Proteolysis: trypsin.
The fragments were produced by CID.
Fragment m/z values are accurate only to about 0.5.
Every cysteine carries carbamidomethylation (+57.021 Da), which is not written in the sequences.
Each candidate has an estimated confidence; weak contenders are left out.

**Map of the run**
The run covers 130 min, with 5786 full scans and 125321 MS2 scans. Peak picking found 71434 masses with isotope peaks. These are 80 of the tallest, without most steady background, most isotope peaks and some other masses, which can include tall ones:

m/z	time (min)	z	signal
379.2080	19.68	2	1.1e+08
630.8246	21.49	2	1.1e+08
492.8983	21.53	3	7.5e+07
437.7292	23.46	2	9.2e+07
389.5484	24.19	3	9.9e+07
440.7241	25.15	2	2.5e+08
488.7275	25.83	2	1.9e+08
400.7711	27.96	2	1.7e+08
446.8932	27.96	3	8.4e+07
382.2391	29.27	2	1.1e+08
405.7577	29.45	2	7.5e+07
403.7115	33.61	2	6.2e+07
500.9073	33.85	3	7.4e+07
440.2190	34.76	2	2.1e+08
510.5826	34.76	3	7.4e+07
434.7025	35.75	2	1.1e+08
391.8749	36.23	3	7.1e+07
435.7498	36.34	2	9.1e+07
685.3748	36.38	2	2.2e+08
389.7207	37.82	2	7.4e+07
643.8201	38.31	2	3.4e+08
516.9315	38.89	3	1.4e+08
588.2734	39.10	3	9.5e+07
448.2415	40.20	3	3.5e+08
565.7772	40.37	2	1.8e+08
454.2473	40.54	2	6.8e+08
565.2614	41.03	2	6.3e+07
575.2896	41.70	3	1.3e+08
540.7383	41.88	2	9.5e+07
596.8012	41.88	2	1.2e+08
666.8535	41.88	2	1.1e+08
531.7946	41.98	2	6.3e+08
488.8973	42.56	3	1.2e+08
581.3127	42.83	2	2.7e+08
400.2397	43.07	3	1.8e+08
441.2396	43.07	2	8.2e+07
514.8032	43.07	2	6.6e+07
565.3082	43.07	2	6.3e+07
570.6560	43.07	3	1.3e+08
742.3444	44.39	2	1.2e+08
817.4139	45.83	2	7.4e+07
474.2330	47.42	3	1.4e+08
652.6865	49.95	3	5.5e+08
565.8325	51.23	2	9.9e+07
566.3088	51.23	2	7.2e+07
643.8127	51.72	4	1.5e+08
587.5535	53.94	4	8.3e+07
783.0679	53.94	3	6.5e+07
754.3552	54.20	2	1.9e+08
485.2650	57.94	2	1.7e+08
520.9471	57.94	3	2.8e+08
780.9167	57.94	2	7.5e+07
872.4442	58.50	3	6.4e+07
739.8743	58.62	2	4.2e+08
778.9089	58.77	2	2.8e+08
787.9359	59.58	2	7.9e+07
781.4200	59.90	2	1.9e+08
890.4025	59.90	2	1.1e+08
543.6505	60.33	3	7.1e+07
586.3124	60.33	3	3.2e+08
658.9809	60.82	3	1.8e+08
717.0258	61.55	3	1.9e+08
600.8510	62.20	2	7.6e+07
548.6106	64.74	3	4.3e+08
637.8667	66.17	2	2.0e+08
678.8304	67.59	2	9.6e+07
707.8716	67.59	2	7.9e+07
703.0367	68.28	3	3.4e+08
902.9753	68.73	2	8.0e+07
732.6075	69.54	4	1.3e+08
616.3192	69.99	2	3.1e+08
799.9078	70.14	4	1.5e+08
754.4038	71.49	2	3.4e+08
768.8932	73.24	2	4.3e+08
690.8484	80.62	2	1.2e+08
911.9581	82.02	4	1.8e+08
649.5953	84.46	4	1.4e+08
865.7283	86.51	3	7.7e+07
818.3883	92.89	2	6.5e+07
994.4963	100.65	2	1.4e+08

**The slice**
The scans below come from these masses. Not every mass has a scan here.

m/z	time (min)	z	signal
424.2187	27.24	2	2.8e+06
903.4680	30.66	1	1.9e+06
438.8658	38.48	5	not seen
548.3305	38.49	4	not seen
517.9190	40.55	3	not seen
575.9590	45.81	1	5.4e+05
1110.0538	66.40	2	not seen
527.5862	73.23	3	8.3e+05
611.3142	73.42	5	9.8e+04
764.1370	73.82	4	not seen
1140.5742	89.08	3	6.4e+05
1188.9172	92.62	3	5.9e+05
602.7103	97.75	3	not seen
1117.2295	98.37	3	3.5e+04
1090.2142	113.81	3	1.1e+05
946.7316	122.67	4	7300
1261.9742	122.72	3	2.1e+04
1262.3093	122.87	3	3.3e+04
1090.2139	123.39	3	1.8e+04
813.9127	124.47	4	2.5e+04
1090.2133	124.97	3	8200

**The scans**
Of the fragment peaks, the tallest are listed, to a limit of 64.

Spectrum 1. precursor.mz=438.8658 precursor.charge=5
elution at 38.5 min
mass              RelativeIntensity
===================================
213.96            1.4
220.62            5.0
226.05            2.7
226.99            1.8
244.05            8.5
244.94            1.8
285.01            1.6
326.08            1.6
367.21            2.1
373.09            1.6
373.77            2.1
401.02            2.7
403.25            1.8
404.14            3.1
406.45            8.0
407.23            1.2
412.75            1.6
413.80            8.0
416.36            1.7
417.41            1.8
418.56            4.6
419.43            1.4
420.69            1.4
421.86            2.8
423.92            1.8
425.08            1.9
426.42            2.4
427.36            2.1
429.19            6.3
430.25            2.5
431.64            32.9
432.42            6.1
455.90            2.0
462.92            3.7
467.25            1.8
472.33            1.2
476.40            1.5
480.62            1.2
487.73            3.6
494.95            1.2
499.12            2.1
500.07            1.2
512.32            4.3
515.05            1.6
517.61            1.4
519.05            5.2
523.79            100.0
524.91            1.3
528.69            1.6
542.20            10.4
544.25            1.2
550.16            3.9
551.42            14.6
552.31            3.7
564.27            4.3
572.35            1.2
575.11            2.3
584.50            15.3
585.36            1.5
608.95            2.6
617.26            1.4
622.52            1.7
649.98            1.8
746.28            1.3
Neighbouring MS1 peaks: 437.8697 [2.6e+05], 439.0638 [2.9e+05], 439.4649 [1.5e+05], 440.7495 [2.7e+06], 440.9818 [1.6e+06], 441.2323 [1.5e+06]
Best candidate: VPEVPKKPVPEEKPPVPVPK
How sure: good
Other contenders: nothing close
Peak labels: 244.05 y2 | 406.45 y11+++ | 431.64 y8++ | 584.50 b16+++ | 608.95 y11++

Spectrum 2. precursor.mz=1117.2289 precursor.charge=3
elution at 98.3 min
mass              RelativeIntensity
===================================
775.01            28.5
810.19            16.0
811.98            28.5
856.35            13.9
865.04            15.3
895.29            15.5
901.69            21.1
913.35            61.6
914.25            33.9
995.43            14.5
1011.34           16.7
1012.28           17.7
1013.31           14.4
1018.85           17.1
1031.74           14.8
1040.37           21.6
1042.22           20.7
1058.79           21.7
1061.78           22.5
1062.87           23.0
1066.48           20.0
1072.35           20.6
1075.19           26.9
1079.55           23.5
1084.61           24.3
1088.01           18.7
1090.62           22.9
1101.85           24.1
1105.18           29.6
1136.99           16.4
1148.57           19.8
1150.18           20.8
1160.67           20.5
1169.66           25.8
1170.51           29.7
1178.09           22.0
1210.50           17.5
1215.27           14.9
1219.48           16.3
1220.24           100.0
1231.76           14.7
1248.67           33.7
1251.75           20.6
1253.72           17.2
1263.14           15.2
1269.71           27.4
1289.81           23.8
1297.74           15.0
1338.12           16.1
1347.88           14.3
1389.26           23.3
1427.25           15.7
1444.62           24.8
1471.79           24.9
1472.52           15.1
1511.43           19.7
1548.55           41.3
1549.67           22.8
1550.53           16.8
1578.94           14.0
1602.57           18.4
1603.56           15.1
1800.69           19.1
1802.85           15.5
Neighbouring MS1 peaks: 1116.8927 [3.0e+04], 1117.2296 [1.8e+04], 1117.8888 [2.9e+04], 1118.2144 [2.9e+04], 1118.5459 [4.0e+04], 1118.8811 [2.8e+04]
Best candidate: none found

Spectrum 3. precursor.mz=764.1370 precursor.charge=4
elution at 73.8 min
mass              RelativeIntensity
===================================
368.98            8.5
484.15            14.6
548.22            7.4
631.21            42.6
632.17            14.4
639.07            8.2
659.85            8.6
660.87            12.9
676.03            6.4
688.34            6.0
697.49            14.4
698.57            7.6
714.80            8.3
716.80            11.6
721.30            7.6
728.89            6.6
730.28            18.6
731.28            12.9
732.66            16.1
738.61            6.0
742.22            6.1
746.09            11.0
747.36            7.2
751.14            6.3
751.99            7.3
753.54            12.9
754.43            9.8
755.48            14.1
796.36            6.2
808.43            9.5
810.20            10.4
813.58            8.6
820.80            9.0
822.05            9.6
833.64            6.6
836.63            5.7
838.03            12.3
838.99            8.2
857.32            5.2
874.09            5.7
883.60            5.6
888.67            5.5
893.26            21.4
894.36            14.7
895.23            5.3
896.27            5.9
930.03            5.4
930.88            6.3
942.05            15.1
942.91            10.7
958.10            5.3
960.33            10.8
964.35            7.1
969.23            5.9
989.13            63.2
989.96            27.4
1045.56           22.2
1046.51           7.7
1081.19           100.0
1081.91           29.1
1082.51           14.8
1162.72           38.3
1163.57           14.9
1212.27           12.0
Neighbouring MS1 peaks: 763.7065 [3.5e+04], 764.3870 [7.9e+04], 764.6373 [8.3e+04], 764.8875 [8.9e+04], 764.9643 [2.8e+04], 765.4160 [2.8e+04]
Best candidate: VGWARPELRPDVELGADDLAYVFN[Deamidated]GHR
How sure: good
Other contenders: nothing close
Peak labels: 484.15 y4 | 631.21 y5 | 632.17 y5 isotope | 659.85 b18+++ | 697.49 b19+++ | 730.28 y6 | 753.54 b13++ or y20+++ | 796.36 b7 | 810.20 b14++ | 874.09 b16++ | 893.26 y7 | 894.36 y7 isotope | 964.35 y8 | 989.13 b18++ | 1045.56 b19++ | 1081.19 b20++ | 1162.72 b21++ or b10 | 1212.27 b22++

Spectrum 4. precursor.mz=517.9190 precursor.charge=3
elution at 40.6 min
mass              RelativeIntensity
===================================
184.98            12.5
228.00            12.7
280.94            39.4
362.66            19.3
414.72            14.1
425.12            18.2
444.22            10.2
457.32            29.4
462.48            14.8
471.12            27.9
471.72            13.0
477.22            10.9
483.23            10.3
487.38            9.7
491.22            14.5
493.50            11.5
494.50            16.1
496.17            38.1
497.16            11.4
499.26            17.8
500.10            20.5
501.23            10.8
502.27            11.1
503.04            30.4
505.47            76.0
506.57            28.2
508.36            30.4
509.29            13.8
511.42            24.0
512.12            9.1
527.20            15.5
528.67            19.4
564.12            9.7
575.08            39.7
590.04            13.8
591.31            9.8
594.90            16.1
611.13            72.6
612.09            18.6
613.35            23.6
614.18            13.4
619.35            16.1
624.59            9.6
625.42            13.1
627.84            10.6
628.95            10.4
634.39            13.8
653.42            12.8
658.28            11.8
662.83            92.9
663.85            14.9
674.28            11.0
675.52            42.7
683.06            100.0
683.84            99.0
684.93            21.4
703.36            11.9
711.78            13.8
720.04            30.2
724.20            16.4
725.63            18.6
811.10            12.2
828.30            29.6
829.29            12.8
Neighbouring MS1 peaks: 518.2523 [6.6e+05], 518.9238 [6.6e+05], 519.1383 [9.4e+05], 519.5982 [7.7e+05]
Best candidate: LNVKN[Deamidated]EELDAMM[Oxidation]K
How sure: tentative
Other contenders: LNVKN[Deamidated]EELDAM[Oxidation]MK (tentative)
Peak labels for the leading candidate: 362.66 y6++ | 414.72 b7++ | 425.12 y3 | 471.12 b8++ | 496.17 y4 | 497.16 y4 isotope | 512.12 p-H2O+++ | 528.67 b9++ | 564.12 b10++ | 611.13 y5 | 612.09 y5 isotope | 613.35 y10++ | 662.83 y11++ | 703.36 b12++ | 720.04 y12++ | 724.20 y6 | 828.30 b7 | 829.29 b7 isotope

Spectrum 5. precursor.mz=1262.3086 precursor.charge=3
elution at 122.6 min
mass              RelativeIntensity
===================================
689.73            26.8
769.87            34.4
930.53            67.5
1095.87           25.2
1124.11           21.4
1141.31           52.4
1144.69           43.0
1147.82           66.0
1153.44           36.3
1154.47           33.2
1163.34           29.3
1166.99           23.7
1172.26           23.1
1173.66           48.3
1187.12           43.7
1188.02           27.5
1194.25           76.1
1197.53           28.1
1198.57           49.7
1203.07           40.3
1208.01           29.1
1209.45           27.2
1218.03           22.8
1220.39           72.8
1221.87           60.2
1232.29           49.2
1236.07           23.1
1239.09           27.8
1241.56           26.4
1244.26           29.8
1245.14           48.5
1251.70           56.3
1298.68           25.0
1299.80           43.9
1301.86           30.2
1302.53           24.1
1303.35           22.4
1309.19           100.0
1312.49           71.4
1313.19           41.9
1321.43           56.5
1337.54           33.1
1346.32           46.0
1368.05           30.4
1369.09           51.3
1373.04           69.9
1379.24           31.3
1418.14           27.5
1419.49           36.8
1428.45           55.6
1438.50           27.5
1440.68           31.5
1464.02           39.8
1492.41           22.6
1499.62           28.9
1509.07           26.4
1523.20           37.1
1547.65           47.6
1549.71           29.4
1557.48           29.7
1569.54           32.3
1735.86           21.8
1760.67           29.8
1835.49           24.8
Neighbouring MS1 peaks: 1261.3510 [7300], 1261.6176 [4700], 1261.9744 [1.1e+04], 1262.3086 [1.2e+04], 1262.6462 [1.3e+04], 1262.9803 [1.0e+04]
Best candidate: ALNALCN[Deamidated]GLIEELNQALETFEQDPAVGAIVLTGGDK
How sure: speculative
Other contenders: ALNALCNGLIEELNQALETFEQDPAVGAIVLTGGDK via the M+1 peak (speculative); ALNALCNGLIEELN[Deamidated]QALETFEQDPAVGAIVLTGGDK (speculative); ALNALCNGLIEELNQ[Deamidated]ALETFEQDPAVGAIVLTGGDK (speculative)
Peak labels for the leading candidate: 930.53 y10 | 1187.12 y23++ | 1197.53 y13 | 1299.80 b12 | 1373.04 y26++ | 1419.49 b26-H2O++ | 1428.45 b26++ | 1440.68 y15 | 1492.41 b28++

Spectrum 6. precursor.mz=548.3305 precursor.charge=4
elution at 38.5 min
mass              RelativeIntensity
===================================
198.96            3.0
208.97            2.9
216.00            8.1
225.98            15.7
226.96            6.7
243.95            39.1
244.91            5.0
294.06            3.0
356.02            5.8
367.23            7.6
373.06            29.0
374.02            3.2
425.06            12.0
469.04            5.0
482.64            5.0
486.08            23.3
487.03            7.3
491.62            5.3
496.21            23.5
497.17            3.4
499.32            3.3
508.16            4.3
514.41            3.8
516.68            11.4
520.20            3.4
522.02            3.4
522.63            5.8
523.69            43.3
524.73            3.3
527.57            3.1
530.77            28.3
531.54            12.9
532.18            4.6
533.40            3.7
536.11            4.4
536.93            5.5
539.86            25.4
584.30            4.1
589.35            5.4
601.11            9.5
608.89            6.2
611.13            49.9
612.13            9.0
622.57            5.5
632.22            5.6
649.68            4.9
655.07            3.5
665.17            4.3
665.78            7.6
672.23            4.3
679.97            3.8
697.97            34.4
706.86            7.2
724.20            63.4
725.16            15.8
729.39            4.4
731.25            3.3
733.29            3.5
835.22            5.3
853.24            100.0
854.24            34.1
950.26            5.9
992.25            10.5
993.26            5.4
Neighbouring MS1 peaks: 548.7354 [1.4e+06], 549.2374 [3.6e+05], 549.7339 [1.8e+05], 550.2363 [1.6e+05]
Best candidate: VPEVPKKPVPEEKPPVPVPK
How sure: firm
Other contenders: nothing close
Peak labels: 243.95 y2 | 425.06 b4 | 496.21 y9++ | 601.11 b11++ | 608.89 y11++ | 697.97 y19+++ | 729.39 b13++ | 835.22 y15++

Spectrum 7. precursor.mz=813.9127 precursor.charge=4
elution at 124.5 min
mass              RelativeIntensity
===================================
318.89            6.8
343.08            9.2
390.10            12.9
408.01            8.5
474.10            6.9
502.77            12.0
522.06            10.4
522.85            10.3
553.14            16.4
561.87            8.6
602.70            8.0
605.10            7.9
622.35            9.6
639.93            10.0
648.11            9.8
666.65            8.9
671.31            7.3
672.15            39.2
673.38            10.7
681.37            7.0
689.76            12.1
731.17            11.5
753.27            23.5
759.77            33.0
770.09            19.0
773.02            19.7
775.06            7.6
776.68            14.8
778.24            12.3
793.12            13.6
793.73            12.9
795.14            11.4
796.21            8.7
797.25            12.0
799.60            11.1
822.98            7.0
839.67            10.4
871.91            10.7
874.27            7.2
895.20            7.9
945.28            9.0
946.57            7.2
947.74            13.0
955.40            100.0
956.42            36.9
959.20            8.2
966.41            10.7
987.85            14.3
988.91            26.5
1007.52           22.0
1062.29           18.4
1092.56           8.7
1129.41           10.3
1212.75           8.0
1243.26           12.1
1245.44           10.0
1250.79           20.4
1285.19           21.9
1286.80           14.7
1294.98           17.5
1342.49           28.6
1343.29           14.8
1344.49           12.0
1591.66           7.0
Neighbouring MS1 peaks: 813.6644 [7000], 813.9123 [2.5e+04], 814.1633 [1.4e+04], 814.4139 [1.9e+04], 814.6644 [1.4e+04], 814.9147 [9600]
Best candidate: MTQIMFETFNVPAMYVAIQAVLSLYASGR via the M+1 peak
How sure: fair
Other contenders: MTQIMFETFNVPAMYVAIQ[Deamidated]AVLSLYASGR (speculative)
Peak labels for the leading candidate: 318.89 y3 | 343.08 b3-H2O | 390.10 y4 | 474.10 b4 | 553.14 y5 | 605.10 b5 | 622.35 b10++ | 672.15 b11++ | 753.27 y7 | 871.91 y16++ | 946.57 y18-H2O++ | 955.40 y18++ | 987.85 b17++ | 1062.29 y20++ | 1129.41 b9 | 1243.26 b10 | 1250.79 y23++ | 1342.49 b11 | 1343.29 b11 isotope

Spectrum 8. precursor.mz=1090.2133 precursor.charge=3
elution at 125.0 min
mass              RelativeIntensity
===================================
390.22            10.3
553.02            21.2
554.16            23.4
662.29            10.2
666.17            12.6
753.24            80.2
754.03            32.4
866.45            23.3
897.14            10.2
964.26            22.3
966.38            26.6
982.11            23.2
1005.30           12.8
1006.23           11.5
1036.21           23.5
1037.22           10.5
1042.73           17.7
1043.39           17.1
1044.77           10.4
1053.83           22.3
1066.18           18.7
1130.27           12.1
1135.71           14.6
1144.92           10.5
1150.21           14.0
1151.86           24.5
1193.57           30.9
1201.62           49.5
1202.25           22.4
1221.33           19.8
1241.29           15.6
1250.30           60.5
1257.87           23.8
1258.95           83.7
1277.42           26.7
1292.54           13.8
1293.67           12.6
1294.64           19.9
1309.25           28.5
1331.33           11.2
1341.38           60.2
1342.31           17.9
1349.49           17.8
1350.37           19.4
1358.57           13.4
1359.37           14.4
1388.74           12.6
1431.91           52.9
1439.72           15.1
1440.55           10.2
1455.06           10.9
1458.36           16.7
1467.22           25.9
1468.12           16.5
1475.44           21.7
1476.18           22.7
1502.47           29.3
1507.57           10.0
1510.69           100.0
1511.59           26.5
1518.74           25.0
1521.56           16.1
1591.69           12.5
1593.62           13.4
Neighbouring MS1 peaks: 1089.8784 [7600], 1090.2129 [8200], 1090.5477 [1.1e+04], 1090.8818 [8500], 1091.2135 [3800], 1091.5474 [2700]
Best candidate: MTQIMFETFNVPAM[Oxidation]YVAIQ[Deamidated]AVLSLYASGR
How sure: speculative
Other contenders: MTQIMFETFNVPAM[Oxidation]YVAIQAVLSLYASGR via the M+1 peak (speculative)
Peak labels for the leading candidate: 390.22 y4 | 553.02 y5 | 666.17 y6 | 753.24 y7 | 866.45 y8 | 964.26 b8-H2O or y18++ | 982.11 b8 | 1036.21 y10 | 1037.22 y10 isotope | 1043.39 b18-H2O++ | 1193.57 b21-H2O++ or b21-NH3++ | 1201.62 b21++ | 1258.95 y23++ or b22++ | 1349.49 y13 | 1358.57 b24++ | 1439.72 b12 | 1440.55 b12 isotope | 1455.06 y26++ | 1510.69 b13 | 1511.59 b13 isotope | 1518.74 y27++

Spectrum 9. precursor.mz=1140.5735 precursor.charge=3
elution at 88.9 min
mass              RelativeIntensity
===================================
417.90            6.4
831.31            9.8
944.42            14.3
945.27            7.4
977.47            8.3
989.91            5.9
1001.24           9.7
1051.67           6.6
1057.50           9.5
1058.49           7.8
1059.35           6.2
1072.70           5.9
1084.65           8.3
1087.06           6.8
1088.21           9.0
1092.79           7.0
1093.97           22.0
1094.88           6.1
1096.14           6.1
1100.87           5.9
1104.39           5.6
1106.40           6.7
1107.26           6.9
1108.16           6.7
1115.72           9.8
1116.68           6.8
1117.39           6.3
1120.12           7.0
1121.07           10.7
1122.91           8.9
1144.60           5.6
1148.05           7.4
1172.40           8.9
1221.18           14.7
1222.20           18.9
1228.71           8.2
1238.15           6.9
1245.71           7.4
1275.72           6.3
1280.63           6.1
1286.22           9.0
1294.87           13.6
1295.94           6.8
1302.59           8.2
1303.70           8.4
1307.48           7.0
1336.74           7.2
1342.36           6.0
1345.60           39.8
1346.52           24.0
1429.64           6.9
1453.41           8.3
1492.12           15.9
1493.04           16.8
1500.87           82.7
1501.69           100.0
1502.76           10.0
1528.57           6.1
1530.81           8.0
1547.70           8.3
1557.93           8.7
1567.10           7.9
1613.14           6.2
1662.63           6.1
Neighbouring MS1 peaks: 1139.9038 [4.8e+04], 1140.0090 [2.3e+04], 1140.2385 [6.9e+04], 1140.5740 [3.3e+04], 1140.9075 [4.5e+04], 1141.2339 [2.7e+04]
Best candidate: MTGQPTITFPISHSM[Oxidation]LDEDGTSLNSSILAALR
How sure: good
Other contenders: nothing close
Peak labels: 417.90 b4 | 831.31 y16++ | 944.42 y9 | 945.27 y9 isotope | 977.47 b9 | 1057.50 y10 | 1058.49 y10 isotope | 1088.21 b20++ | 1144.60 y11 | 1222.20 y23++ | 1228.71 y12-NH3 | 1245.71 y12 | 1302.59 y13 | 1453.41 y27++ | 1501.69 y28++

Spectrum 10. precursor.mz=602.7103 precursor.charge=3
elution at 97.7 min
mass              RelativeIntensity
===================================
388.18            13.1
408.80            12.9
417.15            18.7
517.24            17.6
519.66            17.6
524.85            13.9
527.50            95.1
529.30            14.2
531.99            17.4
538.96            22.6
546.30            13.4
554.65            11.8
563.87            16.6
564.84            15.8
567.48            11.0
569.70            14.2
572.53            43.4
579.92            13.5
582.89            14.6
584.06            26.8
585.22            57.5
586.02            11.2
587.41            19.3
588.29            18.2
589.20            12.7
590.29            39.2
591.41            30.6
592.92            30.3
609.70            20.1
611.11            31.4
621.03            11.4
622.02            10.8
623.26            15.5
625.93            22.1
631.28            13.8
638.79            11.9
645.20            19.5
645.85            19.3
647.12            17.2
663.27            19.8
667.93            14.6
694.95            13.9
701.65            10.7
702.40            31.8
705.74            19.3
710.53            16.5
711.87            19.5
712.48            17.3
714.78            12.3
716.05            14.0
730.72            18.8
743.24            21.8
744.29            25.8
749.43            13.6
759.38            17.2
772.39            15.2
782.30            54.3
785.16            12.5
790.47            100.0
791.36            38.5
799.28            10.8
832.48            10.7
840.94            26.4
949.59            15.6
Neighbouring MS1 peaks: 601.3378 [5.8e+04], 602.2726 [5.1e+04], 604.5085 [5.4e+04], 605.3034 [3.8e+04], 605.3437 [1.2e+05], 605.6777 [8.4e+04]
Best candidate: LLPLLISQALGVALEQK
How sure: good
Other contenders: nothing close
Peak labels: 517.24 y4 | 531.99 b10++ | 572.53 y11++ | 702.40 b14++ | 744.29 y7 | 790.47 y15++ | 949.59 b9

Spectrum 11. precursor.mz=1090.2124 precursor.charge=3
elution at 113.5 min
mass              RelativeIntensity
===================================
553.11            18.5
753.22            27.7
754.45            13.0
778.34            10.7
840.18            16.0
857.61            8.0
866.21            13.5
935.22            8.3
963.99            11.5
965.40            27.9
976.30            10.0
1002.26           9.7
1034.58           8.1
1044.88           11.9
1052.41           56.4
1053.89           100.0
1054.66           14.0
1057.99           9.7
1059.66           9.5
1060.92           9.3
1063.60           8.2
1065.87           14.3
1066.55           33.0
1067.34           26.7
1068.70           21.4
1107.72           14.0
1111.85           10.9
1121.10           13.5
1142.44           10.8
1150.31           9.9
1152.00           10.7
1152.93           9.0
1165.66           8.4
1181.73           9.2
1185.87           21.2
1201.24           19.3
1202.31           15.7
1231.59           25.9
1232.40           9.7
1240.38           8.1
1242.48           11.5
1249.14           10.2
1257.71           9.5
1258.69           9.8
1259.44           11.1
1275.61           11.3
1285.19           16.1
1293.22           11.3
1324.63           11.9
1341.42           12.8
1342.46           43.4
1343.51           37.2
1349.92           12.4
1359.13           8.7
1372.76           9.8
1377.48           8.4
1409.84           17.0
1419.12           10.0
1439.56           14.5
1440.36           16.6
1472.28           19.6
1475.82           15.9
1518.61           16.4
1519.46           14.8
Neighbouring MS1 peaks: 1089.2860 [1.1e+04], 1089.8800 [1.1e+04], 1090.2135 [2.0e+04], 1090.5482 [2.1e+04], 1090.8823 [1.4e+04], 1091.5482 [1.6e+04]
Best candidate: MTQIMFETFNVPAM[Oxidation]YVAIQ[Deamidated]AVLSLYASGR
How sure: fair
Other contenders: MTQIMFETFNVP[Oxidation]AMYVAIQ[Deamidated]AVLSLYASGR (speculative); MTQIM[Oxidation]FETFNVPAMYVAIQ[Deamidated]AVLSLYASGR (speculative)
Peak labels for the leading candidate: 553.11 y5 | 753.22 y7 | 866.21 y8 | 963.99 y18++ | 965.40 y9 | 1052.41 b18++ | 1258.69 b22++ | 1342.46 b11 | 1343.51 b11 isotope | 1439.56 b12 | 1440.36 b25++ | 1475.82 b26++ | 1518.61 y27++

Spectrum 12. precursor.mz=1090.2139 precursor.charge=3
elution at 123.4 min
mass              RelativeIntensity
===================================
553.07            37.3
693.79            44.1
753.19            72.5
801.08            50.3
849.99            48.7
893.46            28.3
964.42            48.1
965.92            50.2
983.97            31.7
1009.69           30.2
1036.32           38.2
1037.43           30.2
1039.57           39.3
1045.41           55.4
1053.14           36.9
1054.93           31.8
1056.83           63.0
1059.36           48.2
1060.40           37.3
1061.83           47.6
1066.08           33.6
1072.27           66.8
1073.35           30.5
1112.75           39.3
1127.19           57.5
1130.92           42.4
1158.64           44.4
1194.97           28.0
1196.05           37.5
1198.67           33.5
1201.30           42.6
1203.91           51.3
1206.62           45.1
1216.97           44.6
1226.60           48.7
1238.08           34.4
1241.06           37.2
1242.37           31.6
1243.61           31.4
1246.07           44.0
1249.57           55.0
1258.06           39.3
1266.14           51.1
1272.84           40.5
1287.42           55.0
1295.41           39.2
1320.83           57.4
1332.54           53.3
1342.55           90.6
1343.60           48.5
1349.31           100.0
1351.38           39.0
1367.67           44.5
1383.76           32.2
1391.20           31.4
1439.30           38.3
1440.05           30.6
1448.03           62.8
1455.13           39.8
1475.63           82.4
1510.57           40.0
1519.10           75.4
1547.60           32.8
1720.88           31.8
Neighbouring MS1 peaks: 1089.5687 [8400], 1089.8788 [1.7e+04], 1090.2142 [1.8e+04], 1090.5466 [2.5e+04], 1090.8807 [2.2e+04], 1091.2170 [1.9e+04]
Best candidate: MTQIMFETFNVPAM[Oxidation]YVAIQAVLSLYASGR via the M+1 peak
How sure: speculative
Other contenders: MTQIMFETFNVPAM[Oxidation]YVAIQ[Deamidated]AVLSLYASGR (speculative)
Peak labels for the leading candidate: 753.19 y7 | 1332.54 y24++ | 1342.55 b11 | 1343.60 b11 isotope | 1440.05 b25++ | 1448.03 y14 | 1475.63 b26++ | 1519.10 b27++ | 1547.60 b28++

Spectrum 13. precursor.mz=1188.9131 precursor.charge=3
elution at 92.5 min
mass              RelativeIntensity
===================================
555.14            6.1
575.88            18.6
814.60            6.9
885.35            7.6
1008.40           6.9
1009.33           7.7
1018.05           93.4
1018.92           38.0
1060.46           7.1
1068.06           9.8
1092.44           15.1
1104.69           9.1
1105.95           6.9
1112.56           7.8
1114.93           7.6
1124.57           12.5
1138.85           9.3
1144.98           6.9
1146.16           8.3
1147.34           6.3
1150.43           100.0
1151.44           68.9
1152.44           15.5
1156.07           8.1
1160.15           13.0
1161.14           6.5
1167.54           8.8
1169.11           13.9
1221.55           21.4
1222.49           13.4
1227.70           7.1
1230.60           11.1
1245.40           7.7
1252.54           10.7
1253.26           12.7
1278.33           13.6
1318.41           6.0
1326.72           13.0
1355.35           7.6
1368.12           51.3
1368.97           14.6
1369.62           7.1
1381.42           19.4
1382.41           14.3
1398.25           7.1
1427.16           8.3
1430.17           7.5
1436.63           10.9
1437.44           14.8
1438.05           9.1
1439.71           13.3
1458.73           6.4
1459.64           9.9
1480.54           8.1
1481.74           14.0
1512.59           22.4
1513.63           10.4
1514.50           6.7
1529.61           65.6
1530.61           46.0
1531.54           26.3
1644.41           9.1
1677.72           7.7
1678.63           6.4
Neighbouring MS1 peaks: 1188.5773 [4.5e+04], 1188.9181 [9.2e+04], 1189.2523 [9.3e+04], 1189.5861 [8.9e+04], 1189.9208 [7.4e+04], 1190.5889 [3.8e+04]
Best candidate: CLGELICTLN[Deamidated]AANVPAGTEVVCAPPTAYIDFAR
How sure: tentative
Other contenders: CLGELICTLNAANVPAGTEVVCAPPTAYIDFAR via the M+1 peak (speculative); CLGELICTLNAAN[Deamidated]VPAGTEVVCAPPTAYIDFAR (speculative)
Peak labels for the leading candidate: 555.14 b5-H2O | 575.88 y10++ | 1018.05 y19++ | 1060.46 b9 | 1092.44 b21++ | 1124.57 y21++ | 1150.43 y10 | 1151.44 y10 isotope | 1160.15 y22++ | 1221.55 y11 | 1222.49 y11 isotope | 1253.26 y24++ | 1381.42 y12 | 1382.41 y12 isotope | 1480.54 y13 | 1512.59 b14-H2O | 1529.61 b29++

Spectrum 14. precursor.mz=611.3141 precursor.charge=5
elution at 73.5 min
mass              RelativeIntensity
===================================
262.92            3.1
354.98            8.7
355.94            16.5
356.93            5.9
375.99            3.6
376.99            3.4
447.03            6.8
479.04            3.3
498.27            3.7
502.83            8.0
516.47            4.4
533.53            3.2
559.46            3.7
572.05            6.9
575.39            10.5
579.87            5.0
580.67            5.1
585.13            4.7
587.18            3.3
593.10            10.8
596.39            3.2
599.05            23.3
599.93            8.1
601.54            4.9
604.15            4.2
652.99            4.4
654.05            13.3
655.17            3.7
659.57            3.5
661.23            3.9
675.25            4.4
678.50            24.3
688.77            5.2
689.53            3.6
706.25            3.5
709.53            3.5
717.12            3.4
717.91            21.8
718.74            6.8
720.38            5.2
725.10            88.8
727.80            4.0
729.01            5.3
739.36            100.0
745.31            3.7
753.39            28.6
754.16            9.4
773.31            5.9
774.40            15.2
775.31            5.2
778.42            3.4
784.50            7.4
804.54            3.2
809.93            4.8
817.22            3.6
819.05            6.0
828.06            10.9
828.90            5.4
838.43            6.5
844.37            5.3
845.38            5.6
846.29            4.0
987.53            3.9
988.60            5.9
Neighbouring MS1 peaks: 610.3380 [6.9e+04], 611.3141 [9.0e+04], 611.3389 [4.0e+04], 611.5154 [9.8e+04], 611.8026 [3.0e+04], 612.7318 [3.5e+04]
Best candidate: VGWARPELRPDVELGADDLAYVFNGHR
How sure: good
Other contenders: nothing close
Peak labels: 717.91 y13++ | 753.39 b13++ or y20+++ | 774.40 y14++ | 778.42 b7-H2O

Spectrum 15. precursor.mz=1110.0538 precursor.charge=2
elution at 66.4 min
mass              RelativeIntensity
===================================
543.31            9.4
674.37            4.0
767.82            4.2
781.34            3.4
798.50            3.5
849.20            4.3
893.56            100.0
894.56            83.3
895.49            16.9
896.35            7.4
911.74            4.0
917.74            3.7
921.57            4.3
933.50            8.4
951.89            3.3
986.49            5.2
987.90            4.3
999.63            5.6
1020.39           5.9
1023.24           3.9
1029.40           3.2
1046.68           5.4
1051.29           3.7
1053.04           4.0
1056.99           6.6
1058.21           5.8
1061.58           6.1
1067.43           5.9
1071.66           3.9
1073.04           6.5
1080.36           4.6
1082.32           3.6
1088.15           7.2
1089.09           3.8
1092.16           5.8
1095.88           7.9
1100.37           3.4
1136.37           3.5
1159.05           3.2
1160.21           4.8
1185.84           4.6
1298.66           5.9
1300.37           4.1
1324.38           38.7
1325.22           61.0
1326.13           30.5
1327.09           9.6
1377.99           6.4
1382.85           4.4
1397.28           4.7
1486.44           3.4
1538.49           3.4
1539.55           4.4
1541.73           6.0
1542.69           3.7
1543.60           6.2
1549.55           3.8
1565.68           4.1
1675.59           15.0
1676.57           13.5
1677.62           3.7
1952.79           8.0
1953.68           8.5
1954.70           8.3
Best candidate: unidentified

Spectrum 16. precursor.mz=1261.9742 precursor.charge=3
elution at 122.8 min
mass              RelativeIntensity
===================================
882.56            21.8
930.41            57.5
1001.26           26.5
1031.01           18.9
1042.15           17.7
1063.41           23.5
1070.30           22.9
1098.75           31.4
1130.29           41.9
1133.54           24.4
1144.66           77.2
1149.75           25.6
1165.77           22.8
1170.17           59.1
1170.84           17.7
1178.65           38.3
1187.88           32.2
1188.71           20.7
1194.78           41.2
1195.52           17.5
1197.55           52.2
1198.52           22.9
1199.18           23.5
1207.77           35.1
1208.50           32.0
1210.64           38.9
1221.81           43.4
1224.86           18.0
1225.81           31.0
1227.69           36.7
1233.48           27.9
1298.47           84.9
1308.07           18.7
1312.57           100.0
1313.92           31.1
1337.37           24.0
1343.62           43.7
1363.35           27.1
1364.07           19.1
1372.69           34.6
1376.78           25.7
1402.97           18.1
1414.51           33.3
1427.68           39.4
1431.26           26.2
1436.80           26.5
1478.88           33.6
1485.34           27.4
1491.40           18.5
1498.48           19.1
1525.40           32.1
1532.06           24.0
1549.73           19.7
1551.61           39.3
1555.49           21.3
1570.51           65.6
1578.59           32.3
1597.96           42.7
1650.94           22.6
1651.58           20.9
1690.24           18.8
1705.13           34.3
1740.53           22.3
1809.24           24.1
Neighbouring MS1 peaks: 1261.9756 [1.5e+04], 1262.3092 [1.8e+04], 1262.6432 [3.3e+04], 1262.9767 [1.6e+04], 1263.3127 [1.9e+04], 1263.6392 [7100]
Best candidate: ALNALCNGLIEELNQALETFEQDPAVGAIVLTGGDK
How sure: good
Other contenders: nothing close
Peak labels: 930.41 y10 | 1031.01 y20++ | 1130.29 y22++ | 1197.55 y13 | 1198.52 y13 isotope | 1227.69 b22-H2O++ | 1298.47 b12 | 1308.07 y25++ | 1312.57 y14 | 1372.69 y26++ | 1427.68 b26++ | 1597.96 b30++ | 1651.58 y31++ | 1705.13 b32++

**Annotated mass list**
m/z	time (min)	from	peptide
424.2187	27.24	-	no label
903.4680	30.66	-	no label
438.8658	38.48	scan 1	VPEVPKKPVPEEKPPVPVPK
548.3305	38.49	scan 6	VPEVPKKPVPEEKPPVPVPK
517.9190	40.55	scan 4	LNVKN[Deamidated]EELDAMM[Oxidation]K (site uncertain)
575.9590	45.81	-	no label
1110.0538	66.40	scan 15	no label
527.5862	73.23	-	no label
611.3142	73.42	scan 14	VGWARPELRPDVELGADDLAYVFNGHR
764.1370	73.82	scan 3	VGWARPELRPDVELGADDLAYVFN[Deamidated]GHR
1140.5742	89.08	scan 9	MTGQPTITFPISHSM[Oxidation]LDEDGTSLNSSILAALR
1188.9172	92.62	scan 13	CLGELICTLN[Deamidated]AANVPAGTEVVCAPPTAYIDFAR (modification uncertain)
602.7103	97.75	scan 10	LLPLLISQALGVALEQK
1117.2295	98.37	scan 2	no label
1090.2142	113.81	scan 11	MTQIMFETFNVPAM[Oxidation]YVAIQ[Deamidated]AVLSLYASGR (site uncertain)
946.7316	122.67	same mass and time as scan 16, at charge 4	ALNALCNGLIEELNQALETFEQDPAVGAIVLTGGDK
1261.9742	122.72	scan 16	ALNALCNGLIEELNQALETFEQDPAVGAIVLTGGDK
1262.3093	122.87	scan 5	ALNALCN[Deamidated]GLIEELNQALETFEQDPAVGAIVLTGGDK (only a guess)
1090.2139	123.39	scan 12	MTQIMFETFNVPAM[Oxidation]YVAIQAVLSLYASGR via the M+1 peak (only a guess)
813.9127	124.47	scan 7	MTQIMFETFNVPAMYVAIQAVLSLYASGR via the M+1 peak (uncertain)
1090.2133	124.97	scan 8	MTQIMFETFNVPAM[Oxidation]YVAIQ[Deamidated]AVLSLYASGR (only a guess)